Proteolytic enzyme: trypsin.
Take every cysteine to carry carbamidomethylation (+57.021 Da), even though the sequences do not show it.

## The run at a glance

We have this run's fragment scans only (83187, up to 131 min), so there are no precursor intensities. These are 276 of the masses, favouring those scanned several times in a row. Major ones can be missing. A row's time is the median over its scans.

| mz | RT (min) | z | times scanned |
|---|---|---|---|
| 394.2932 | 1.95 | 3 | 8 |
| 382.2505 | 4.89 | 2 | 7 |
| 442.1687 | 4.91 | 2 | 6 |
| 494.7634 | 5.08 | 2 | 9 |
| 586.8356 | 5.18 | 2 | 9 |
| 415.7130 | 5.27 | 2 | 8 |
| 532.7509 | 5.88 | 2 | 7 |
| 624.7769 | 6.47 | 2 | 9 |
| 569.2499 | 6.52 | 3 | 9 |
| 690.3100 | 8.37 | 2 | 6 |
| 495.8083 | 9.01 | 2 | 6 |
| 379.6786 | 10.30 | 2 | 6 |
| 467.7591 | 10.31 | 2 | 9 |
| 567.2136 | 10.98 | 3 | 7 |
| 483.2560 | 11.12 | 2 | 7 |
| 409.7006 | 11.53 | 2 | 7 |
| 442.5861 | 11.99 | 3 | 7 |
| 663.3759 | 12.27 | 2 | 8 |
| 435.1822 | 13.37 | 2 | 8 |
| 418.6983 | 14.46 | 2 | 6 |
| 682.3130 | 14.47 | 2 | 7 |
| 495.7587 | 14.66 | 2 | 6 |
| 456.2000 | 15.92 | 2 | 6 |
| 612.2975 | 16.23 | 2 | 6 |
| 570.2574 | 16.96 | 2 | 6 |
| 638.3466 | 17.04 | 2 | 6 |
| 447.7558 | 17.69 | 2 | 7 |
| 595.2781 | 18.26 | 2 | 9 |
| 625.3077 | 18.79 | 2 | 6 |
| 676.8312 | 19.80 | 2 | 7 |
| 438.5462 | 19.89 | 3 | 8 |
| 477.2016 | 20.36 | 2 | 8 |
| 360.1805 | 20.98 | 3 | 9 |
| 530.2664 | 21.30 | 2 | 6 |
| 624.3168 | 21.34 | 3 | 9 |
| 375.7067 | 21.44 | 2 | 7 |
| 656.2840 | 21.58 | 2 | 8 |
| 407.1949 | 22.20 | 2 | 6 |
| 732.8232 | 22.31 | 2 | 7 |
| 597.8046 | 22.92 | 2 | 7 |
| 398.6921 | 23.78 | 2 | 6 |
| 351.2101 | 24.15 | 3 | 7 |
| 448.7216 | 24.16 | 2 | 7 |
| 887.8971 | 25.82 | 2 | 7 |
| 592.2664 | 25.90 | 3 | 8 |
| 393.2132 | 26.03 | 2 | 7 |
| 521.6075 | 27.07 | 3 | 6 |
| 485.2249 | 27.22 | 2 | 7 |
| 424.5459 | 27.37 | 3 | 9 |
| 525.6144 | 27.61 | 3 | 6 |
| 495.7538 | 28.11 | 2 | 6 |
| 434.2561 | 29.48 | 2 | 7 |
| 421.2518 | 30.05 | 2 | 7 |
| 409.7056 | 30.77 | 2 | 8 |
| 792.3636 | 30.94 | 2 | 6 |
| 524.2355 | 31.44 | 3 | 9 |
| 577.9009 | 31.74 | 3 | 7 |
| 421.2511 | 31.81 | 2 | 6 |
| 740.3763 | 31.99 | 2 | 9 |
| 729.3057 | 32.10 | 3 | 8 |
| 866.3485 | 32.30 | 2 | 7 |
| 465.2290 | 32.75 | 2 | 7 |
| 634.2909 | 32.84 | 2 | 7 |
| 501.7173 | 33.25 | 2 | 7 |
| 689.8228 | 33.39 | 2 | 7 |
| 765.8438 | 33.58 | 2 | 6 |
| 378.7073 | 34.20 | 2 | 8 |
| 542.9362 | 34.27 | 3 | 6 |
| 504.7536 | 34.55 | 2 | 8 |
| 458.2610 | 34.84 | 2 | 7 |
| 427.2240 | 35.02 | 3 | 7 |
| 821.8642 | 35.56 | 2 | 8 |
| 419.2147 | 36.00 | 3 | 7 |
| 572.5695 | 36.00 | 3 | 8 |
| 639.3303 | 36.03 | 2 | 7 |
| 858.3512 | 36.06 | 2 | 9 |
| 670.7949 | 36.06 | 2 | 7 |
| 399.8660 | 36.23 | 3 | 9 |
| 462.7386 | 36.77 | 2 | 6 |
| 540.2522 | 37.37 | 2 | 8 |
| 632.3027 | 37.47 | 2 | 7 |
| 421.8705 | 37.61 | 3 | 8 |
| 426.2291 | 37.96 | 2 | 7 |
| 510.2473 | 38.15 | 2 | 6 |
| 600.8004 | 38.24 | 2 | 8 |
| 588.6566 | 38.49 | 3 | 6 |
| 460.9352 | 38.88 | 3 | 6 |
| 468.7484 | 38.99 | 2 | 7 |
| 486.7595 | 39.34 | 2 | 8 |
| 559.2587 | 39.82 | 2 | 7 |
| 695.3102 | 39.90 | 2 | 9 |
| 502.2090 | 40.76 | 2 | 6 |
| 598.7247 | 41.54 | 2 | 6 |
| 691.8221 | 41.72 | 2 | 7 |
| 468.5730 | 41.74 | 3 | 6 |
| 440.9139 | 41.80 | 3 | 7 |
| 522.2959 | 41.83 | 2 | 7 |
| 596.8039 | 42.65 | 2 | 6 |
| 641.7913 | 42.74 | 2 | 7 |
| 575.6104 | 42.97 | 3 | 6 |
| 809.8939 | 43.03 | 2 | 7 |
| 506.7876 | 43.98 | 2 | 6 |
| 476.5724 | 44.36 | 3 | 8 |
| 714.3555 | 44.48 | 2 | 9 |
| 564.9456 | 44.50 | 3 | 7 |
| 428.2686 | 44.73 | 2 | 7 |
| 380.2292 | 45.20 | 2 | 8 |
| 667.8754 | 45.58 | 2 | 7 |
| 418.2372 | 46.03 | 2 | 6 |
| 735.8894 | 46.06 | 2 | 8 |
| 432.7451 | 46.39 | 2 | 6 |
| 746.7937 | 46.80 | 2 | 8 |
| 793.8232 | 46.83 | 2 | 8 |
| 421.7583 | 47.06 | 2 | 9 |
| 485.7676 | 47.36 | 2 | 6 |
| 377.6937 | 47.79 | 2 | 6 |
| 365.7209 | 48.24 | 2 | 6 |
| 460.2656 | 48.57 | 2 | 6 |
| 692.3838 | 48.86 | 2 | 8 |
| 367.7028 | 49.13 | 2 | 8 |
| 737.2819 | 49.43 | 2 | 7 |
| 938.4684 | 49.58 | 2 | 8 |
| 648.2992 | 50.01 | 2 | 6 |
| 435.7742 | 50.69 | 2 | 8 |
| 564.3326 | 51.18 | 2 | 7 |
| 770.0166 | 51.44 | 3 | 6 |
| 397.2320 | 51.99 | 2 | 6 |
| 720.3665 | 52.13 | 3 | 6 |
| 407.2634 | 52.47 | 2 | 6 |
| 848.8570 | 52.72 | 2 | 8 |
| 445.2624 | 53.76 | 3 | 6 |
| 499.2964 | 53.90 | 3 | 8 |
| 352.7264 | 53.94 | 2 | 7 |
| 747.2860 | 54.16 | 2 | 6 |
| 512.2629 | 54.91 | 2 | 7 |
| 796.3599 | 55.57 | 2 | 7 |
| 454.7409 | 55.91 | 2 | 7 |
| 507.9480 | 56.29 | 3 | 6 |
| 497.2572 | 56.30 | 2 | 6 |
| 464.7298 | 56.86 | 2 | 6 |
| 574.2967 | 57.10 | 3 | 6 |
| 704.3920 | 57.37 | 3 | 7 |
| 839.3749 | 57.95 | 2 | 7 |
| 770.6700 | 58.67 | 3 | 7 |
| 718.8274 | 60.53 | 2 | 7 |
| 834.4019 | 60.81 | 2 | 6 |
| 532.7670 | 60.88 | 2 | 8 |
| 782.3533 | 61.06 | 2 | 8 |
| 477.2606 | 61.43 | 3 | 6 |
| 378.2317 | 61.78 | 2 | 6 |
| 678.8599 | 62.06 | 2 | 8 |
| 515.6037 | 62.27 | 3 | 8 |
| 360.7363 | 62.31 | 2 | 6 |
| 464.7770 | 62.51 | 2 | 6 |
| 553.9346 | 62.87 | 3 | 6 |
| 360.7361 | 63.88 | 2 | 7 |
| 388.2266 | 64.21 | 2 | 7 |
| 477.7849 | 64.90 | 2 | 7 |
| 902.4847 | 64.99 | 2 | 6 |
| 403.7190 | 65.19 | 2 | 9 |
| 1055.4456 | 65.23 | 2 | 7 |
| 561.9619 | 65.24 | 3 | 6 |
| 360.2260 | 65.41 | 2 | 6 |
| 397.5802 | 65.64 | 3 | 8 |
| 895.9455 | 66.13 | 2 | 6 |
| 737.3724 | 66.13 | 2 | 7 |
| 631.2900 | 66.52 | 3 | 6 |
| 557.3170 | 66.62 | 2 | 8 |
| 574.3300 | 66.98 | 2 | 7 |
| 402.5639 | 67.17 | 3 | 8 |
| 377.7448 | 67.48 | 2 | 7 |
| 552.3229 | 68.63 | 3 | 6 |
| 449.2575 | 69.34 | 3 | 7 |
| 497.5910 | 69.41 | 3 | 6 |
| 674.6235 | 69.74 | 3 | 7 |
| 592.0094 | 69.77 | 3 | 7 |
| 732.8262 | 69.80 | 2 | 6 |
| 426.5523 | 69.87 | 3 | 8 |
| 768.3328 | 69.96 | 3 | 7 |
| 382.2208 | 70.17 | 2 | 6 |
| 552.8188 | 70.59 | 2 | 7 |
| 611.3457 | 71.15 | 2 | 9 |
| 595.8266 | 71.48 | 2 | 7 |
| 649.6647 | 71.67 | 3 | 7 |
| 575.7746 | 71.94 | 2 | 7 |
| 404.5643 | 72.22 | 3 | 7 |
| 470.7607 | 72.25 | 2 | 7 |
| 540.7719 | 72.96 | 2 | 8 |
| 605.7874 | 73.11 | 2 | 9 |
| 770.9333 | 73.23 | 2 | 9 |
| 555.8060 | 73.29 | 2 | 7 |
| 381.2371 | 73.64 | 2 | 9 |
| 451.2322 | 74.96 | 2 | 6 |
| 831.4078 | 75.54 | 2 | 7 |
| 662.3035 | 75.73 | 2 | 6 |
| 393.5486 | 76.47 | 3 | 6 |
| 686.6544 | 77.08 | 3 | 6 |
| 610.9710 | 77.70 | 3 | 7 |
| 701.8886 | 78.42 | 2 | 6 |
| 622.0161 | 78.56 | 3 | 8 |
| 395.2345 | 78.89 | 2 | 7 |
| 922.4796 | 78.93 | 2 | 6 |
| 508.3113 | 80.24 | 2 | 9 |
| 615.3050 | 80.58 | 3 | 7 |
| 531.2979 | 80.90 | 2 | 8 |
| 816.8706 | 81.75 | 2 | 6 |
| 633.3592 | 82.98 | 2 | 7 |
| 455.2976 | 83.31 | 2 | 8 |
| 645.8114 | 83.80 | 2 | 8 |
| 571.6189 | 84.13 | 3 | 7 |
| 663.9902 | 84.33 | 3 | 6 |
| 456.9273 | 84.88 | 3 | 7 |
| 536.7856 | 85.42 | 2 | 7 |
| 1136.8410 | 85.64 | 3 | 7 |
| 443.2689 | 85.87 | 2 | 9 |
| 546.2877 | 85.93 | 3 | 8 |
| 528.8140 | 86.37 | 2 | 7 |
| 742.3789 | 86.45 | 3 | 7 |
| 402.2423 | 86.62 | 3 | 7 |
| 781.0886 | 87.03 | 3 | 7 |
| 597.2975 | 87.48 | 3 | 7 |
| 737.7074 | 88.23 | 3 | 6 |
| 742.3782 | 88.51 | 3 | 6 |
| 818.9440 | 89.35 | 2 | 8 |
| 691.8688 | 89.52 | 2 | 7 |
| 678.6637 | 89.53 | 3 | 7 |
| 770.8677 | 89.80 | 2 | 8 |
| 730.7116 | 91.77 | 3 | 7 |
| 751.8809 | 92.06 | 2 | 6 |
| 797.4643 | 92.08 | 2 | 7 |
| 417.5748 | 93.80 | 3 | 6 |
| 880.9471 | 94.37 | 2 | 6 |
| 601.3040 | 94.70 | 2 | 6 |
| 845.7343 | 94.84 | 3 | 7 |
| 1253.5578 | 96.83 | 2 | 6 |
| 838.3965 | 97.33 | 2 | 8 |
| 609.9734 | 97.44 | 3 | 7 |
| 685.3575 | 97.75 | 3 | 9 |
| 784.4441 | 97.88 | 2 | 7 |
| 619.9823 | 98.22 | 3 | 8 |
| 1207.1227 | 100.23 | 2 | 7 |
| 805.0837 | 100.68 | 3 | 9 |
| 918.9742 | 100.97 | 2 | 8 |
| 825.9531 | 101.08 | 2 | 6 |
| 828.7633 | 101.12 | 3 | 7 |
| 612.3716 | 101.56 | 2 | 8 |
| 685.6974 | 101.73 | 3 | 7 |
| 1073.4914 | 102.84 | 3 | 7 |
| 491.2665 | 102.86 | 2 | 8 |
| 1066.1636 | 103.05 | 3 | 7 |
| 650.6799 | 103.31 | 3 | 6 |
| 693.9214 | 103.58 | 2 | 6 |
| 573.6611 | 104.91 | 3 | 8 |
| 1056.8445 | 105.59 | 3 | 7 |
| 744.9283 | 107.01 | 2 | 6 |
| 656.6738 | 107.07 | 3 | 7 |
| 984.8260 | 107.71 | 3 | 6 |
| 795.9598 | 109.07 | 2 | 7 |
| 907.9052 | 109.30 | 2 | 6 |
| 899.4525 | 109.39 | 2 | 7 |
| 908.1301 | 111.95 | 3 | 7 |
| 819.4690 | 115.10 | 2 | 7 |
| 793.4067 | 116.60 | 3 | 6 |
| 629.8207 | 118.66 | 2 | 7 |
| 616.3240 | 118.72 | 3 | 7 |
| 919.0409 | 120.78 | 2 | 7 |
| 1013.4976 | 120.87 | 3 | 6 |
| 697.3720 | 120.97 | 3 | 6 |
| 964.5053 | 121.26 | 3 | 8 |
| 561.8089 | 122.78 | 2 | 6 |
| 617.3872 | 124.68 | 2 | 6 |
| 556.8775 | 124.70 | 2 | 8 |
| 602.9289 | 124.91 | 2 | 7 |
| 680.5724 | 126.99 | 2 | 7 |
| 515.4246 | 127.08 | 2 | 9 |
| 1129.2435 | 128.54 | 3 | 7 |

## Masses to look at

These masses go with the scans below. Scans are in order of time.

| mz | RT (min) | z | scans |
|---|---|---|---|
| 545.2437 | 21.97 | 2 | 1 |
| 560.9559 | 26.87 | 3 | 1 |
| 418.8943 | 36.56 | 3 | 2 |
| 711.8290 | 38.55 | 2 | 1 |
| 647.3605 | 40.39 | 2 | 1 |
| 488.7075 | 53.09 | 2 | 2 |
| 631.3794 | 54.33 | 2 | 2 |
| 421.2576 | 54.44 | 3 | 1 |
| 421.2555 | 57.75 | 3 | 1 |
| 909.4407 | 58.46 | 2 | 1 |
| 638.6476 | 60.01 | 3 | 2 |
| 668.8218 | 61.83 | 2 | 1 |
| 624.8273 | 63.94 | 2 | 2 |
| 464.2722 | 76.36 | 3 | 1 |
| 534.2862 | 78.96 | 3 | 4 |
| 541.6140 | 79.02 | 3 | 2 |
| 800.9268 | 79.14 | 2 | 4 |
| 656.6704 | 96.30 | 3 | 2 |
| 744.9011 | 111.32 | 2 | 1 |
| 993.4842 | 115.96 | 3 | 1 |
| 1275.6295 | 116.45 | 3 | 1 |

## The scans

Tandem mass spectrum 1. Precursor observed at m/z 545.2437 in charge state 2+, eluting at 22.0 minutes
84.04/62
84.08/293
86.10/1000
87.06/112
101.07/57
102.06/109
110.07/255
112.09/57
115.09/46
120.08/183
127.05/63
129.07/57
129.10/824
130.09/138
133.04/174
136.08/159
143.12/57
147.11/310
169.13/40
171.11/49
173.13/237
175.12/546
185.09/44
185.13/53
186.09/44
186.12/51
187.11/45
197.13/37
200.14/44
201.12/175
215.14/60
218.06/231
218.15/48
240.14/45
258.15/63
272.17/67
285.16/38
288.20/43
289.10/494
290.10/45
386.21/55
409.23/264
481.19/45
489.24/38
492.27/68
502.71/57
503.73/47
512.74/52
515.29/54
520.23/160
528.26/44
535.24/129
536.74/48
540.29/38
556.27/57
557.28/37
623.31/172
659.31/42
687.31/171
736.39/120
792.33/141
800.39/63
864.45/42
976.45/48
Marked peaks:
175.12  y1 +R
409.23  y3 +PH
556.27  y4 +M(+15.99)
687.31  y5 +M
800.39  y6 +L
218.06  b2 +CG
289.10  b3 +A
492.27  y4-CH4SO
623.31  y5-CH4SO
736.39  y6-CH4SO
864.45  y8-CH4SO
133.04  a1
512.74  precursor-CH4SO++
86.10  Imm-L/I
110.07  Imm-H
112.09  Imm-R-NH3
Likeliest peptide: CGALMM(+15.99)PHR at M+1
Probability correct: 95%
Next best: -

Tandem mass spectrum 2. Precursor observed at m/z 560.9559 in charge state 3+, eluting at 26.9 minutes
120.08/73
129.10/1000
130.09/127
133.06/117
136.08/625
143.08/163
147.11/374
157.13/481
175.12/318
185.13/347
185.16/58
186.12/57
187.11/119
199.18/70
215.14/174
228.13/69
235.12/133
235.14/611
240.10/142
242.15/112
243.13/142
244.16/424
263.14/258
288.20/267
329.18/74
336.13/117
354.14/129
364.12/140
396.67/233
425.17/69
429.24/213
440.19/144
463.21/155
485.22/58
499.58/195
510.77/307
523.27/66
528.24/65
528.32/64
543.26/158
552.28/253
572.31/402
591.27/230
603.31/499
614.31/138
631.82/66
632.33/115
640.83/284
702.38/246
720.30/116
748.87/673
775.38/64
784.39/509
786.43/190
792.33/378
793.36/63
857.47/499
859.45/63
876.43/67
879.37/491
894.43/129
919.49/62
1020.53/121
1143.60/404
Marked peaks:
175.12  y1 +R
288.20  y2 +I
603.31  y5 +GEE
702.38  y6 +V
1143.60  y10
572.31  y10++
640.83  y11++ +H
748.87  y13++ +SE
499.58  y13+++
784.39  y14++ +A
523.27  y14+++
185.13  b2 +LA
631.82  y11-H2O++
632.33  y11-NH3++
775.38  y14-H2O++
157.13  a2
244.16  a3
336.13  internal SEH-H2O
354.14  internal SEH
Likeliest peptide: LASEHPSEKVGEEIR
Probability correct: 99%
Next best: -

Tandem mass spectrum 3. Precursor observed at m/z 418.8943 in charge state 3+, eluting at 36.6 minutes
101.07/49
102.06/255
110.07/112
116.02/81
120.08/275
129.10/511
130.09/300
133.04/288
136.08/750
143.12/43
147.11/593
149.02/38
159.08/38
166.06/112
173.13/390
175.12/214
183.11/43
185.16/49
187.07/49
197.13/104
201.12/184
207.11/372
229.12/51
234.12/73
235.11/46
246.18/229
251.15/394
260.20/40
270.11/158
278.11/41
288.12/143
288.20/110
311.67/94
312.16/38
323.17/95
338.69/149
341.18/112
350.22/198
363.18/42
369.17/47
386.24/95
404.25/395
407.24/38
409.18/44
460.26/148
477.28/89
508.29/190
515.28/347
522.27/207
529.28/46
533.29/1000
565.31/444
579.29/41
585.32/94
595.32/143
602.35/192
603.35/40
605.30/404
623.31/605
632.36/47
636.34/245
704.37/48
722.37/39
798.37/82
Marked peaks:
147.11  y1 +K
246.18  y2 +V
404.25  y4 +GT
533.29  y5 +E
632.36  y6 +V
251.15  b2 +IH
350.22  b3 +V
407.24  b4 +G
522.27  b5 +D
623.31  b6 +T
312.16  b6++
722.37  b7 +V
129.10  y1-H2O
130.09  y1-NH3
386.24  y4-H2O
515.28  y5-H2O
605.30  b6-H2O
704.37  b7-H2O
595.32  a6
159.08  internal GT
173.13  internal TV-CO
183.11  internal TV-H2O
187.07  internal EG
201.12  internal TV
229.12  internal VE
270.11  internal EGT-H2O
288.12  internal EGT
409.18  internal HVGD
102.06  Imm-E
110.07  Imm-H
Likeliest peptide: IHVGDTVEGTVK
Probability correct: 99%
Next best: -
Apparently also in the isolation window: KTMVCAGGYIR, charge 3, m/z 419.21; its peaks: y1 175.12, y2 288.20, b4 460.26, y4 508.29, y5 565.31, y6 636.34

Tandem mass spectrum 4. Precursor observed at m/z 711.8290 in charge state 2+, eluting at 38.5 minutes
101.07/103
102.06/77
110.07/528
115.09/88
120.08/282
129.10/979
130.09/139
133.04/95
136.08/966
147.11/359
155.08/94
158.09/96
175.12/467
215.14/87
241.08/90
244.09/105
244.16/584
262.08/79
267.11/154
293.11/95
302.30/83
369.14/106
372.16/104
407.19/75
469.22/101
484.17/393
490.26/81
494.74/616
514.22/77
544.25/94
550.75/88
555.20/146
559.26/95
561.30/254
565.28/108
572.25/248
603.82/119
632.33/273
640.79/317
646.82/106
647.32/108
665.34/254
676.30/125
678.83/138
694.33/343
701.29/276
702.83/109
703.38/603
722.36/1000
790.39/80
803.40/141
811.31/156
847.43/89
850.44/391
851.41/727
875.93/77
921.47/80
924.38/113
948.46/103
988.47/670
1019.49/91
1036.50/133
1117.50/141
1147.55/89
Marked peaks:
175.12  y1 +R
469.22  y3 +YM
665.34  y5 +PV
722.36  y6 +G
851.41  y7 +E
988.47  y8 +H
494.74  y8++
640.79  y10++ +YE
676.30  y11++ +A
572.25  b5
701.29  b6 +E
1117.50  b10
559.26  b10++
158.09  y1-NH3
115.09  a2
544.25  a5
155.08  internal GP
267.11  internal EH
293.11  internal YE
102.06  Imm-E
110.07  Imm-H
136.08  Imm-Y
Likeliest peptide: AAYEHEGPVYMR
Probability correct: 99%
Next best: -

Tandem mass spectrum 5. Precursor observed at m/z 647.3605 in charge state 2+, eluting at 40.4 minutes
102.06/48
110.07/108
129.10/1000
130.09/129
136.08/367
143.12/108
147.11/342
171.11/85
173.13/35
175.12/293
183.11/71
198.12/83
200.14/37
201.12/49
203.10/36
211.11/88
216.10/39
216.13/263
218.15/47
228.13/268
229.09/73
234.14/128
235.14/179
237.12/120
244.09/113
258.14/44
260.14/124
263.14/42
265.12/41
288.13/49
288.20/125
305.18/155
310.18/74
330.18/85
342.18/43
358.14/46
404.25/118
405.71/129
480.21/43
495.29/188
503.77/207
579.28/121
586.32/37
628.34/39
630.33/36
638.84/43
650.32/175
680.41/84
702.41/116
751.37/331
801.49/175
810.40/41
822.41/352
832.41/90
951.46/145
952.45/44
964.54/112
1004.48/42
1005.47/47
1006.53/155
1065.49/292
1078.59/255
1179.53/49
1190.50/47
Marked peaks:
147.11  y1 +K
234.14  y2 +S
305.18  y3 +A
404.25  y4 +V
702.41  y7 +NAI
964.54  y9 +YV
1078.59  y10 +N
216.13  b2 +SK
330.18  b3 +N
129.10  y1-H2O
130.09  y1-NH3
198.12  b2-H2O
638.84  precursor-NH3++
258.14  internal VAS
136.08  Imm-Y
Likeliest peptide: SKNYVNAIVASK
Probability correct: 99%
Next best: -
Apparently also in the isolation window: INNEATAQFER, charge 2, m/z 646.81; its peaks: y1 175.12, b2 228.13, b3 342.18, y4 579.28, y5 650.32, y6 751.37, y7 822.41, y9 1065.49, y10 1179.53

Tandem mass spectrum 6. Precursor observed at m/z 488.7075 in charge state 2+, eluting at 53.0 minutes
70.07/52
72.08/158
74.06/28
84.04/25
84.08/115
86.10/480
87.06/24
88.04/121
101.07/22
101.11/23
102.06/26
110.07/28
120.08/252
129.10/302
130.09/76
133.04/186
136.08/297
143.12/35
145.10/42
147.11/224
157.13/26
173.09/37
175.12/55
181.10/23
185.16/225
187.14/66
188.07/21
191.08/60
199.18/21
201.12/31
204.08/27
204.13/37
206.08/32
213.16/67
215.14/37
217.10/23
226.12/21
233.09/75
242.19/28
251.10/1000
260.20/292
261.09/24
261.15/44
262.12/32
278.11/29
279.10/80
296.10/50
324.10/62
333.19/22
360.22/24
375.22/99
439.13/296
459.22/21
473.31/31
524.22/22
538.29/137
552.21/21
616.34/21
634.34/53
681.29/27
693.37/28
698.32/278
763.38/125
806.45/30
Marked peaks:
147.11  y1 +K
260.20  y2 +L
375.22  y3 +D
538.29  y4 +Y
698.32  y5 +C
279.10  b2 +DY
439.13  b3 +C
129.10  y1-H2O
130.09  y1-NH3
242.19  y2-H2O
681.29  y5-NH3
261.09  b2-H2O
88.04  a1
251.10  a2
324.10  internal YC
552.21  internal CYDL
84.08  Imm-K-NH3
86.10  Imm-L/I
101.11  Imm-K
133.04  Imm-C(cam)
136.08  Imm-Y
Likeliest peptide: DYCYDLK
Probability correct: 98%
Next best: -

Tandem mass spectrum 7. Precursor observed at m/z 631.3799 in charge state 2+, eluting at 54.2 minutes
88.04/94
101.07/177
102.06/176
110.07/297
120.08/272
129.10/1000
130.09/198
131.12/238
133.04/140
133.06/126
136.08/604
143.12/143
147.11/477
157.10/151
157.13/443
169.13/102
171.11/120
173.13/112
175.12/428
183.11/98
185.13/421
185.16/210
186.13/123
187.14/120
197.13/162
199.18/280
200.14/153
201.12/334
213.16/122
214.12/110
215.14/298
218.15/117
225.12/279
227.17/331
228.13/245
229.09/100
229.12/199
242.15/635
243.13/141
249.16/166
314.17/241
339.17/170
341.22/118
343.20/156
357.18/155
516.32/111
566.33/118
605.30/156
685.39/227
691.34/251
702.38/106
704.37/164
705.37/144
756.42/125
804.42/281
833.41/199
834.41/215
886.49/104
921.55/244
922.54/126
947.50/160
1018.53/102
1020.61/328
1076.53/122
Marked peaks:
147.11  y1 +K
921.55  y8
1020.61  y9 +V
242.15  b2 +IQ
341.22  b3 +V
129.10  y1-H2O
130.09  y1-NH3
566.33  y10-NH3++
225.12  b2-NH3
101.07  Imm-Q
102.06  Imm-E
120.08  Imm-F
Likeliest peptide: IQVFEGTVIKK
Probability correct: 70%
Next best: -

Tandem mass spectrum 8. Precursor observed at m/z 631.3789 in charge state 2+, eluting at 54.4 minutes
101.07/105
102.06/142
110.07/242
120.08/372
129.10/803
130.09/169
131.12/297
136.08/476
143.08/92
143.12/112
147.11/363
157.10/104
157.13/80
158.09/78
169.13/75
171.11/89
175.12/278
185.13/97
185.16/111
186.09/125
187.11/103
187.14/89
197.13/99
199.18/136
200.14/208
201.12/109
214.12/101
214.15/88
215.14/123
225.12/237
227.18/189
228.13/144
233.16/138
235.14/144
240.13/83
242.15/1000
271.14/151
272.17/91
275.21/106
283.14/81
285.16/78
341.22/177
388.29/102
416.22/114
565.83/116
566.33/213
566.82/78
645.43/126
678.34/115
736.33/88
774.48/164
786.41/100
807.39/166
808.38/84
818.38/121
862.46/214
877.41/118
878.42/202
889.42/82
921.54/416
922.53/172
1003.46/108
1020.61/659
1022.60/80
Marked peaks:
147.11  y1 +K
275.21  y2 +K
388.29  y3 +I
645.43  y6 +GTV
921.54  y8 +FE
1020.61  y9 +V
242.15  b2 +IQ
341.22  b3 +V
129.10  y1-H2O
130.09  y1-NH3
565.83  y10-H2O++
566.33  y10-NH3++
225.12  b2-NH3
214.15  a2
101.07  Imm-Q
102.06  Imm-E
120.08  Imm-F
Likeliest peptide: IQVFEGTVIKK
Probability correct: 99%
Next best: -

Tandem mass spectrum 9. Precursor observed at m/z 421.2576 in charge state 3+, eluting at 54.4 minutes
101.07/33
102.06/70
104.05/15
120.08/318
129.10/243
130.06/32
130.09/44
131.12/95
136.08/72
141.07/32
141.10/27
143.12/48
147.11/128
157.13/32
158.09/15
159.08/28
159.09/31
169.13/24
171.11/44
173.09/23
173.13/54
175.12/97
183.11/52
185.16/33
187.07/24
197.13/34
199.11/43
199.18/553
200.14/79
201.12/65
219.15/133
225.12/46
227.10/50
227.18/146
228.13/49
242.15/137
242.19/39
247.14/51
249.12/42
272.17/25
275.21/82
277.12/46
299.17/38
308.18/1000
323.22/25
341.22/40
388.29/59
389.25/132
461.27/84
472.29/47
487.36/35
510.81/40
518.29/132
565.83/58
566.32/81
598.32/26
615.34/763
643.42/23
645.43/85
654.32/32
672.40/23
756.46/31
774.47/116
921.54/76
The same neutral mass as scan 8, at another charge and at about the same time. The peaks in common include that scan's b2, b3, y1, y2, y3, y6 and y8.
Marked peaks:
147.11  y1 +K
275.21  y2 +K
388.29  y3 +I
487.36  y4 +V
645.43  y6 +GT
323.22  y6++
774.47  y7 +E
921.54  y8 +F
461.27  y8++
510.81  y9++ +V
242.15  b2 +IQ
341.22  b3 +V
129.10  y1-H2O
130.09  y1-NH3
756.46  y7-H2O
565.83  y10-H2O++
566.32  y10-NH3++
225.12  b2-NH3
101.07  Imm-Q
102.06  Imm-E
120.08  Imm-F
Likeliest peptide: IQVFEGTVIKK
Probability correct: 90%
Next best: -

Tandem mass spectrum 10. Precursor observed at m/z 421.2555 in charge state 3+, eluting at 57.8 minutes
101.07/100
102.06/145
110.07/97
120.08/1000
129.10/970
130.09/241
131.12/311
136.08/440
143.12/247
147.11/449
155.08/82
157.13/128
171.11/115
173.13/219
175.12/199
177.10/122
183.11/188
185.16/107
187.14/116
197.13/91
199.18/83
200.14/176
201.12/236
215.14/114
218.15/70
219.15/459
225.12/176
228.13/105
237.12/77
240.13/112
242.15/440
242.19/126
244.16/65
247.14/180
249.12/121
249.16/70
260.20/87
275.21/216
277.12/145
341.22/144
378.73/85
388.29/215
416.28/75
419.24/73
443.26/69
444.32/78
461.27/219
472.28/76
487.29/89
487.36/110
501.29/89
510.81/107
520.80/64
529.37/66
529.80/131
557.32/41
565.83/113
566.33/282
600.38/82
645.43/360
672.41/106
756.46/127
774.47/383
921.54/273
Same neutral mass as scan 8, at another charge, but 3 min later. Shared peaks include that scan's b2, b3, y1, y2, y3, y6 and y8.
Marked peaks:
147.11  y1 +K
275.21  y2 +K
388.29  y3 +I
487.36  y4 +V
645.43  y6 +GT
774.47  y7 +E
921.54  y8 +F
461.27  y8++
510.81  y9++ +V
242.15  b2 +IQ
341.22  b3 +V
129.10  y1-H2O
130.09  y1-NH3
756.46  y7-H2O
378.73  y7-H2O++
565.83  y10-H2O++
566.33  y10-NH3++
225.12  b2-NH3
173.13  internal TV-CO
183.11  internal TV-H2O
200.14  internal QV-CO
201.12  internal TV
219.15  internal VF-CO
228.13  internal QV
242.19  internal IK
247.14  internal VF
249.12  internal FE-CO
277.12  internal FE
101.07  Imm-Q
102.06  Imm-E
120.08  Imm-F
Likeliest peptide: IQVFEGTVIKK
Probability correct: 99%
Next best: -

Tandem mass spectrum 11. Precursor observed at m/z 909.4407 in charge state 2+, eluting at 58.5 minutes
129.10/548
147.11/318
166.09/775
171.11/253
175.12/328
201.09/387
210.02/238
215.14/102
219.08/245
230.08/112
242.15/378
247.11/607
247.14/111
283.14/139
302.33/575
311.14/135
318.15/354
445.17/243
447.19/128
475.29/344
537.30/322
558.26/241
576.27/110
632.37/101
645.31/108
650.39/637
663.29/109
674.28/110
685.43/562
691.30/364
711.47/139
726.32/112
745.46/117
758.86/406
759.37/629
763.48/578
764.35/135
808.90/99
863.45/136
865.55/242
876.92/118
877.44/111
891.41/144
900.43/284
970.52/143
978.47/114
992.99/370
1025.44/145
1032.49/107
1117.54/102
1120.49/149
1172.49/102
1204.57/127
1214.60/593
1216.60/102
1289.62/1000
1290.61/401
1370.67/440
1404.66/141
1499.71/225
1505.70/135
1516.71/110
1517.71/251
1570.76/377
Marked peaks:
147.11  y1 +K
475.29  y4 +TQV
685.43  y6 +PI
970.52  y9 +NGN
1214.60  y11 +DE
1370.67  y13 +GV
1499.71  y14 +E
1570.76  y15 +A
247.11  b2 +VM(+15.99)
318.15  b3 +A
447.19  b4 +E
129.10  y1-H2O
900.43  precursor-NH3++
Likeliest peptide: VM(+15.99)AEGVDENGNPITQVK at M+1
Probability correct: 99%
Next best: -

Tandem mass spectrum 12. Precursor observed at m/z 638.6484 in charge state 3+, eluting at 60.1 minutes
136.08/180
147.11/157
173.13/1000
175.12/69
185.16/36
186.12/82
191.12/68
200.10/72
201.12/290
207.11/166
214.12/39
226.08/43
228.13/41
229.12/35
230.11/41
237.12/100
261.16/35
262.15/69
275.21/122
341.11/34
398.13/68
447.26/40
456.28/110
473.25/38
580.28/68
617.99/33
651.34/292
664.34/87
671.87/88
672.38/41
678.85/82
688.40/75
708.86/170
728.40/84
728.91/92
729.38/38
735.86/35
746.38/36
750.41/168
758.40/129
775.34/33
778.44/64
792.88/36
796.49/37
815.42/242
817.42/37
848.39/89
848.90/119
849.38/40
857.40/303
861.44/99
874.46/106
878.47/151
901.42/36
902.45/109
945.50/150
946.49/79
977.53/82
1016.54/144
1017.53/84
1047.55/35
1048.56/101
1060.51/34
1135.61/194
Marked peaks:
147.11  y1 +K
275.21  y2 +K
447.26  y4 +GD
651.34  y6 +GF
750.41  y7 +V
878.47  y8 +Q
977.53  y9 +V
1135.61  y11 +SA
735.86  y14++ +DGY
792.88  y15++ +N
857.40  y16++ +E
201.12  b2 +TV
861.44  y8-NH3
848.39  y16-H2O++
848.90  y16-NH3++
173.13  a2
228.13  internal VQ
229.12  internal VE
136.08  Imm-Y
Likeliest peptide: TVENDGYSAVQVGFGDKK
Probability correct: 99%
Next best: -

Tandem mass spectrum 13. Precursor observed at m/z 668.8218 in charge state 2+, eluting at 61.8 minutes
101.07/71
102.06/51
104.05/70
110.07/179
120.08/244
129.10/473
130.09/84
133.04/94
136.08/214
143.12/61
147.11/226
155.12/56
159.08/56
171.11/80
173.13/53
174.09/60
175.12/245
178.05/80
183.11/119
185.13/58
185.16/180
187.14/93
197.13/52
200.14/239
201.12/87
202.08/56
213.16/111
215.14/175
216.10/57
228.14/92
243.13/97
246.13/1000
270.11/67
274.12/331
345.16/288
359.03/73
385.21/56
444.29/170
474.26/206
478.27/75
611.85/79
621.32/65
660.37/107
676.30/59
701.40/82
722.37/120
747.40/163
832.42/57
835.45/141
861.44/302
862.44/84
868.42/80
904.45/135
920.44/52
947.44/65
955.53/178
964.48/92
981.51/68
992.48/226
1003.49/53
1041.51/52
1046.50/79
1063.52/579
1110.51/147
Marked peaks:
175.12  y1 +R
444.29  y4 +GLV
660.37  y6 +TD
747.40  y7 +S
861.44  y8 +N
992.48  y9 +M
1063.52  y10 +A
274.12  b2 +CI
345.16  b3 +A
1046.50  y10-NH3
133.04  a1
246.13  a2
385.21  internal DGLV
104.05  Imm-M
Likeliest peptide: CIAMNSTDGLVR
Probability correct: 99%
Next best: -

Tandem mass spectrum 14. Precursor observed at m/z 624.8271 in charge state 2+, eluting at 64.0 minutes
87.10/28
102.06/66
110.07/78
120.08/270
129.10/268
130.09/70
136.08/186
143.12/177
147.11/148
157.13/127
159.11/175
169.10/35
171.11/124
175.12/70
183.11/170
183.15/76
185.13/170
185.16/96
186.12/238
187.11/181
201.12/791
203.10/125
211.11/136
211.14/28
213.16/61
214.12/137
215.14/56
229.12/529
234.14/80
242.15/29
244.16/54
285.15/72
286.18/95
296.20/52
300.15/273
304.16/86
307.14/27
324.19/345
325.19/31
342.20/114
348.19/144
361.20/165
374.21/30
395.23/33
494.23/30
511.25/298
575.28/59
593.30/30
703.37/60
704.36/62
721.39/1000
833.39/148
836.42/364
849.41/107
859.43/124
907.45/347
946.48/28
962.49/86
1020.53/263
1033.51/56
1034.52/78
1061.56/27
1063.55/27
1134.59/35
Marked peaks:
147.11  y1 +K
234.14  y2 +S
348.19  y3 +N
511.25  y4 +Y
721.39  y6 +PL
361.20  y6++
836.42  y7 +D
907.45  y8 +A
1020.53  y9 +L
229.12  b2 +EV
342.20  b3 +L
129.10  y1-H2O
130.09  y1-NH3
494.23  y4-NH3
703.37  y6-H2O
704.36  y6-NH3
211.11  b2-H2O
324.19  b3-H2O
395.23  b4-H2O
102.06  a1
201.12  a2
157.13  internal LA-CO
183.15  internal PL-CO
185.13  internal LA
185.16  internal VL-CO
211.14  internal PL
213.16  internal VL
300.15  internal LAD
374.21  internal PLY
575.28  internal PLYNS
136.08  Imm-Y
Likeliest peptide: EVLADPLYNSK
Probability correct: 99%
Next best: -

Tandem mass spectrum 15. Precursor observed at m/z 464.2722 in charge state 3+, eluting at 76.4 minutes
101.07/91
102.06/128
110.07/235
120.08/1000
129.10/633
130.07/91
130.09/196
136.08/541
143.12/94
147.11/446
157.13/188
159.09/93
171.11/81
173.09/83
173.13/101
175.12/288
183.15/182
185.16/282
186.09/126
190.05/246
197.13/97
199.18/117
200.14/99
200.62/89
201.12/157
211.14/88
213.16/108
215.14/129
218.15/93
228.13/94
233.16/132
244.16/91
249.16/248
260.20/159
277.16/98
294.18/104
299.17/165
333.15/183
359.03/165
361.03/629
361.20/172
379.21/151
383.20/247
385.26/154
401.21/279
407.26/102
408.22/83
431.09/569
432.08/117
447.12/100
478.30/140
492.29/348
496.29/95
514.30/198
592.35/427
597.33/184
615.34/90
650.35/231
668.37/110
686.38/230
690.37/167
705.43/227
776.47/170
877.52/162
Marked peaks:
147.11  y1 +K
260.20  y2 +I
407.26  y3 +F
478.30  y4 +A
592.35  y5 +N
705.43  y6 +I
776.47  y7 +A
877.52  y8 +T
401.21  b4
514.30  b5 +L
615.34  b6 +T
686.38  b7 +A
129.10  y1-H2O
130.09  y1-NH3
383.20  b4-H2O
496.29  b5-H2O
597.33  b6-H2O
299.17  b6-H2O++
668.37  b7-H2O
120.08  Imm-F
Likeliest peptide: KGNTLTAINAFIK
Probability correct: 99%
Next best: -

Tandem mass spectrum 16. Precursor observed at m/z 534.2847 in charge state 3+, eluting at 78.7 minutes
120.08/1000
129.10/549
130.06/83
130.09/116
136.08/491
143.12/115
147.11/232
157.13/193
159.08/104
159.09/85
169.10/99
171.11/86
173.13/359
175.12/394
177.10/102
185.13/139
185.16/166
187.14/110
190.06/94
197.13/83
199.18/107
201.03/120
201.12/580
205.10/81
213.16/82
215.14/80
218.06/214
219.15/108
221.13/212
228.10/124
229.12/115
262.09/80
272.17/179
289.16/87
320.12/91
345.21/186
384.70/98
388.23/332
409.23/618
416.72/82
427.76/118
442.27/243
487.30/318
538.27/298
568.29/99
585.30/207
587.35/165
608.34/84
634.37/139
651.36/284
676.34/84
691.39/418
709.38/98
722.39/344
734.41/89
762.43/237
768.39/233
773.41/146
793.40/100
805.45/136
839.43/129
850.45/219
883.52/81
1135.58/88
Marked peaks:
175.12  y1 +R
289.16  y2 +N
388.23  y3 +V
487.30  y4 +V
634.37  y5 +F
691.39  y6 +G
762.43  y7 +A
768.39  b7
839.43  b8 +A
171.11  a2
120.08  Imm-F
Likeliest peptide: TPVQVNEAAGFVVNR
Probability correct: 98%
Next best: -

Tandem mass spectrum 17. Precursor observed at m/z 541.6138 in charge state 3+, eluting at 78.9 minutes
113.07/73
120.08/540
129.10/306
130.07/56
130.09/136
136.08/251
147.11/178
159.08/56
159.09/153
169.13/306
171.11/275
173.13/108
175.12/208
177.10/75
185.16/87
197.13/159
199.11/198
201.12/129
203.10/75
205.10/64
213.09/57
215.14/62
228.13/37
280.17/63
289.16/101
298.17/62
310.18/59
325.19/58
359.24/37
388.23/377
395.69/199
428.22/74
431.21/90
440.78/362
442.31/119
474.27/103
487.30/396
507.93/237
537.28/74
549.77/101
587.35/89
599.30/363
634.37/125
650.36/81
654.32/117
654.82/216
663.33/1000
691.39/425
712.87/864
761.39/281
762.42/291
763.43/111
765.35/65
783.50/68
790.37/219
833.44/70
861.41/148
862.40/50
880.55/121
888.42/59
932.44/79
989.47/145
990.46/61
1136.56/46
Compared with scan 16, this peptide measures about 21.99 Da heavier. The peaks in common include scan 16's y1, y2, y3, y4, y5 and y6. Shifted by that mass: scan 16's b7 to 790.37, b8 to 861.41.
Marked peaks:
175.12  y1 +R
289.16  y2 +N
388.23  y3 +V
487.30  y4 +V
634.37  y5 +F
691.39  y6 +G
549.77  y10++
599.30  y11++ +V
663.33  y12++ +Q
712.87  y13++ +V
761.39  y14++ +P
507.93  y14+++
199.11  b2 +TP
298.17  b3 +V
790.37  b7
861.41  b8 +A
932.44  b9 +A
989.47  b10 +G
654.32  y12-H2O++
654.82  y12-NH3++
280.17  b3-H2O
171.11  a2
169.13  internal PV-CO
177.10  internal GF-CO
197.13  internal PV
205.10  internal GF
228.13  internal VQ
325.19  internal PVQ
120.08  Imm-F
Likeliest peptide: TPVQVNEAAGFVVNR and a sodium ion in place of a proton (+21.982 Da), position not fixed by the fragments
Probability correct: 90%
Next best: -

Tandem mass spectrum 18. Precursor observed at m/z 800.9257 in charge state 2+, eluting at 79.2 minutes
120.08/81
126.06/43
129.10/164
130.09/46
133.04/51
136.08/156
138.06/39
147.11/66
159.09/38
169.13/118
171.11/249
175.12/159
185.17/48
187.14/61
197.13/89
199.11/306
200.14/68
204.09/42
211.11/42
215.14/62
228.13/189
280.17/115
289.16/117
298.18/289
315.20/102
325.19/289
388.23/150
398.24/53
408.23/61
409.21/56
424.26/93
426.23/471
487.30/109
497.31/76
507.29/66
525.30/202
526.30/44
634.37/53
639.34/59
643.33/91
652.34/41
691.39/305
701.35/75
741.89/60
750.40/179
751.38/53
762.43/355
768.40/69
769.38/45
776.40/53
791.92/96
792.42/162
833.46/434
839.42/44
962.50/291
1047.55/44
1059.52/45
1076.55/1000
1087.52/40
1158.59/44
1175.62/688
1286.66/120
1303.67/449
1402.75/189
Same neutral mass as scan 16, in a different charge state. Shared peaks include that scan's b8, y1, y2, y3, y4, y5, y6 and y7.
Marked peaks:
175.12  y1 +R
289.16  y2 +N
388.23  y3 +V
487.30  y4 +V
634.37  y5 +F
691.39  y6 +G
762.43  y7 +A
833.46  y8 +A
962.50  y9 +E
1076.55  y10 +N
1175.62  y11 +V
1303.67  y12 +Q
652.34  y12++
1402.75  y13 +V
750.40  y14++ +P
199.11  b2 +TP
298.18  b3 +V
426.23  b4 +Q
525.30  b5 +V
639.34  b6 +N
839.42  b8 +EA
1059.52  y10-NH3
1158.59  y11-NH3
1286.66  y12-NH3
643.33  y12-H2O++
741.89  y14-NH3++
280.17  b3-H2O
408.23  b4-H2O
409.21  b4-NH3
507.29  b5-H2O
171.11  a2
398.24  a4
497.31  a5
791.92  precursor-H2O++
792.42  precursor-NH3++
169.13  internal PV-CO
197.13  internal PV
200.14  internal VQ-CO
228.13  internal VQ
325.19  internal PVQ
424.26  internal PVQV
120.08  Imm-F
Likeliest peptide: TPVQVNEAAGFVVNR
Probability correct: 99%
Next best: -

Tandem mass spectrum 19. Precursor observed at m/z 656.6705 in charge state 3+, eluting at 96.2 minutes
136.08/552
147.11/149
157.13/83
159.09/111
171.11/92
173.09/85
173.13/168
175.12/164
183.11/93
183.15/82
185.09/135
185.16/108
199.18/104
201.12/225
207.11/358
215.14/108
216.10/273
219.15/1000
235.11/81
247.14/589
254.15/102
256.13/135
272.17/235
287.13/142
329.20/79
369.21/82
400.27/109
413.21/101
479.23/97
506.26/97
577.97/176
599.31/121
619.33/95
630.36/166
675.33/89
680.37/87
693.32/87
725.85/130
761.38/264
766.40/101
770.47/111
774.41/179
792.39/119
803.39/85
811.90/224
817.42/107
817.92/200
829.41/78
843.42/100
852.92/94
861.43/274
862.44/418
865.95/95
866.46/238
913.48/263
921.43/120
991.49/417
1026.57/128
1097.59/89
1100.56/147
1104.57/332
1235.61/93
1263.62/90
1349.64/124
Marked peaks:
175.12  y1 +R
272.17  y2 +P
400.27  y3 +K
630.36  y5 +TE
862.44  y7 +TM
991.49  y8 +E
1104.57  y9 +L
1235.61  y10 +M
1349.64  y11 +N
675.33  y11++
725.85  y12++ +T
811.90  y14++ +TA
861.43  y15++ +V
247.14  b2 +FV
803.39  y14-NH3++
852.92  y15-NH3++
219.15  a2
173.09  internal TA
173.13  internal VT-CO
183.11  internal VT-H2O
201.12  internal VT
216.10  internal TN
287.13  internal ATN
Likeliest peptide: FVVTATNMLETMTEKPR
Probability correct: 99%
Next best: -

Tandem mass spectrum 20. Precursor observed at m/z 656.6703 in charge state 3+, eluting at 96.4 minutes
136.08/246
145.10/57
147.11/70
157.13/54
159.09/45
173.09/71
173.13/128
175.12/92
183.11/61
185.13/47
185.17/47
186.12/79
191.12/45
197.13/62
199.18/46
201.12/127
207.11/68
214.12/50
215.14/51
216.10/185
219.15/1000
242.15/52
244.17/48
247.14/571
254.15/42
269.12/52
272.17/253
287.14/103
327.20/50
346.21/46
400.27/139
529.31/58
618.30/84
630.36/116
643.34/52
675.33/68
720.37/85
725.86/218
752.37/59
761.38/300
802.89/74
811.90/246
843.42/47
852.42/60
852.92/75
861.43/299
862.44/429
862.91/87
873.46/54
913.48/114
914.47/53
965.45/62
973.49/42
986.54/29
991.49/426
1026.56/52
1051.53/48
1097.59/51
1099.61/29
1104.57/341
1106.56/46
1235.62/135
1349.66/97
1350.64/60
Same precursor as scan 19 and at about the same time. Shared peaks include that scan's y8, y9, y10, y11, y11++, y12++, y14++ and y15++.
Marked peaks:
175.12  y1 +R
272.17  y2 +P
400.27  y3 +K
529.31  y4 +E
630.36  y5 +T
761.38  y6 +M
862.44  y7 +T
991.49  y8 +E
1104.57  y9 +L
1235.62  y10 +M
618.30  y10++
1349.66  y11 +N
675.33  y11++
725.86  y12++ +T
811.90  y14++ +TA
861.43  y15++ +V
247.14  b2 +FV
346.21  b3 +V
1106.56  b10
973.49  y8-H2O
752.37  y13-H2O++
802.89  y14-H2O++
852.42  y15-H2O++
852.92  y15-NH3++
219.15  a2
145.10  internal TA-CO
173.09  internal TA
173.13  internal VT-CO
183.11  internal VT-H2O
201.12  internal VT
216.10  internal TN
269.12  internal ATN-H2O
287.14  internal ATN
Likeliest peptide: FVVTATNMLETMTEKPR
Probability correct: 99%
Next best: -

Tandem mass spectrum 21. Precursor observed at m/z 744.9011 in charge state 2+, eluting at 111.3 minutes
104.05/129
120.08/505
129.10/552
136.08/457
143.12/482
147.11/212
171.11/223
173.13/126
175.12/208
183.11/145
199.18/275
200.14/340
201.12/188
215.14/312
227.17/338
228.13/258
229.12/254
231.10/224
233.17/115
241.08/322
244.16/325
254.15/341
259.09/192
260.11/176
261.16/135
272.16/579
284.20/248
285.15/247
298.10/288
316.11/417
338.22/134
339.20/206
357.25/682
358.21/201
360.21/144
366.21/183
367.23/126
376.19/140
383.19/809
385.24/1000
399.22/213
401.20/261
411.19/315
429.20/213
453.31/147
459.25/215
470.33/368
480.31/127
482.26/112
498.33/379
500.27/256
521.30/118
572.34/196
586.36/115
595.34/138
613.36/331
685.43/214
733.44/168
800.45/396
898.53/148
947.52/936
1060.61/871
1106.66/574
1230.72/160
Marked peaks:
147.11  y1 +K
244.16  y2 +P
358.21  y3 +N
459.25  y4 +T
572.34  y5 +L
685.43  y6 +L
800.45  y7 +D
947.52  y8 +F
1060.61  y9 +I
1230.72  y11 +GI
259.09  b2 +EE
316.11  b3 +G
429.20  b4 +I
129.10  y1-H2O
241.08  b2-H2O
298.10  b3-H2O
411.19  b4-H2O
231.10  a2
401.20  a4
284.20  internal GII
376.19  internal IFD
120.08  Imm-F
Likeliest peptide: EEGIIFDLLTNPK
Probability correct: 99%
Next best: -

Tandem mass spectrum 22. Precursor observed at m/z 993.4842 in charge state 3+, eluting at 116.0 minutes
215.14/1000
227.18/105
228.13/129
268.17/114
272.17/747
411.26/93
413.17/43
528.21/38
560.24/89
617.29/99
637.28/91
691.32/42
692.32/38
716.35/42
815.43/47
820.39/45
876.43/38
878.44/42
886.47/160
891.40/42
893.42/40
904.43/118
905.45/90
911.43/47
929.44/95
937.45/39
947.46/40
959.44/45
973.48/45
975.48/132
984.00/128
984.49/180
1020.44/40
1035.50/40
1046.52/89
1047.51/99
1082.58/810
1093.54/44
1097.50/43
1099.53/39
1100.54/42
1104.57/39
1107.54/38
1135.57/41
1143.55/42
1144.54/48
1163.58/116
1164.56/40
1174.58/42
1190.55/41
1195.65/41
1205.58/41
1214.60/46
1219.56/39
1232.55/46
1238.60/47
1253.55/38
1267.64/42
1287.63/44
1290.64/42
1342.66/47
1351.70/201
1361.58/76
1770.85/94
Marked peaks:
272.17  y2 +PR
617.29  y5 +TED
716.35  y6 +V
815.43  y7 +V
886.47  y8 +A
1082.58  y10 +PV
1195.65  y11 +I
1143.55  y21++
691.32  b6
911.43  b8 +GY
413.17  b4-H2O
560.24  b5-H2O
268.17  internal PVA
Likeliest peptide: DVDTFLGYANEENLEAIPVAVVTEDPR at M+2
Probability correct: 35%
Next best: DVDTFLGYANEEN(+0.98)LEAIPVAVVTEDPR at M+1 [30%]; DVDTFLGYAN(+0.98)EENLEAIPVAVVTEDPR at M+1 [25%]

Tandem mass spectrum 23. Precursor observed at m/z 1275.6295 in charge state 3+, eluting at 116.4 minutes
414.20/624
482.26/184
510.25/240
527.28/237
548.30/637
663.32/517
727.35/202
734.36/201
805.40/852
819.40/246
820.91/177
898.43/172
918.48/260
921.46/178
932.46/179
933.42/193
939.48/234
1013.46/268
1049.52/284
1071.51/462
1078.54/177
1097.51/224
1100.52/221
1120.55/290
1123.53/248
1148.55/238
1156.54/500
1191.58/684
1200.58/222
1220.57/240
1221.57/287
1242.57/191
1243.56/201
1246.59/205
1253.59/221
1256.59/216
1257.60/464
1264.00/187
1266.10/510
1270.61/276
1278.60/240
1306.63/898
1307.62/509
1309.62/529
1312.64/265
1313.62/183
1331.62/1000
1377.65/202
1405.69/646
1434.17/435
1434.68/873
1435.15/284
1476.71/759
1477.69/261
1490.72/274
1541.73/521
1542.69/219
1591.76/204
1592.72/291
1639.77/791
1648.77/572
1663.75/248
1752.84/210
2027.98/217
Marked peaks:
548.30  y5
663.32  y6 +D
734.36  y7 +A
805.40  y8 +A
918.48  y9 +I
1049.52  y10 +M
1120.55  y11 +A
1191.58  y12 +A
1306.63  y13 +D
1405.69  y14 +V
1476.71  y15 +A
1639.77  y16 +Y
1752.84  y17 +I
1220.57  y24++
1312.64  y26++ +AI
1434.17  y28++ +NE
1490.72  y29++ +I
1591.76  y31++ +TT
1648.77  y32++ +N
414.20  b4
527.28  b5 +I
1270.61  b12
510.25  b5-NH3
939.48  b9-NH3
1253.59  b12-NH3
1434.68  y28++ isotope
Likeliest peptide: AVENINTTINEAIEGLDASDIYAVDAAMIAADGTKDK at M+2
Probability correct: 95%
Next best: -

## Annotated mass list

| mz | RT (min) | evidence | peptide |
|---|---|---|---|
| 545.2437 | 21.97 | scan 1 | CGALMM(+15.99)PHR at M+1 |
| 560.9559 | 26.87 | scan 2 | LASEHPSEKVGEEIR |
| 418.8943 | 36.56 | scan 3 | IHVGDTVEGTVK |
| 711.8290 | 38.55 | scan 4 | AAYEHEGPVYMR |
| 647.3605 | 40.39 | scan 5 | SKNYVNAIVASK |
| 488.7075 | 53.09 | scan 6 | DYCYDLK |
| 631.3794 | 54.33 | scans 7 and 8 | IQVFEGTVIKK |
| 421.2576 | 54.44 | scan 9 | IQVFEGTVIKK |
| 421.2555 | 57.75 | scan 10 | IQVFEGTVIKK |
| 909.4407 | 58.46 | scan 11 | VM(+15.99)AEGVDENGNPITQVK at M+1 |
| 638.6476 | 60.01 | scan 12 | TVENDGYSAVQVGFGDKK |
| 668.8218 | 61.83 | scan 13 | CIAMNSTDGLVR |
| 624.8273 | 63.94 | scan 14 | EVLADPLYNSK |
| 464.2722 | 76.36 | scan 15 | KGNTLTAINAFIK |
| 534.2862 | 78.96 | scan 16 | TPVQVNEAAGFVVNR |
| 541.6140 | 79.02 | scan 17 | TPVQVNEAAGFVVNR with a sodium ion in place of a proton (+21.982 Da) (unlocalised) |
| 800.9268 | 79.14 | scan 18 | TPVQVNEAAGFVVNR |
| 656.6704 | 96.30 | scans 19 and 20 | FVVTATNMLETMTEKPR |
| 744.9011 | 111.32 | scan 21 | EEGIIFDLLTNPK |
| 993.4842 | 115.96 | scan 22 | DVDTFLGYANEENLEAIPVAVVTEDPR at M+2 (uncertain) |
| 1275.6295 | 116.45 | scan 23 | AVENINTTINEAIEGLDASDIYAVDAAMIAADGTKDK at M+2 |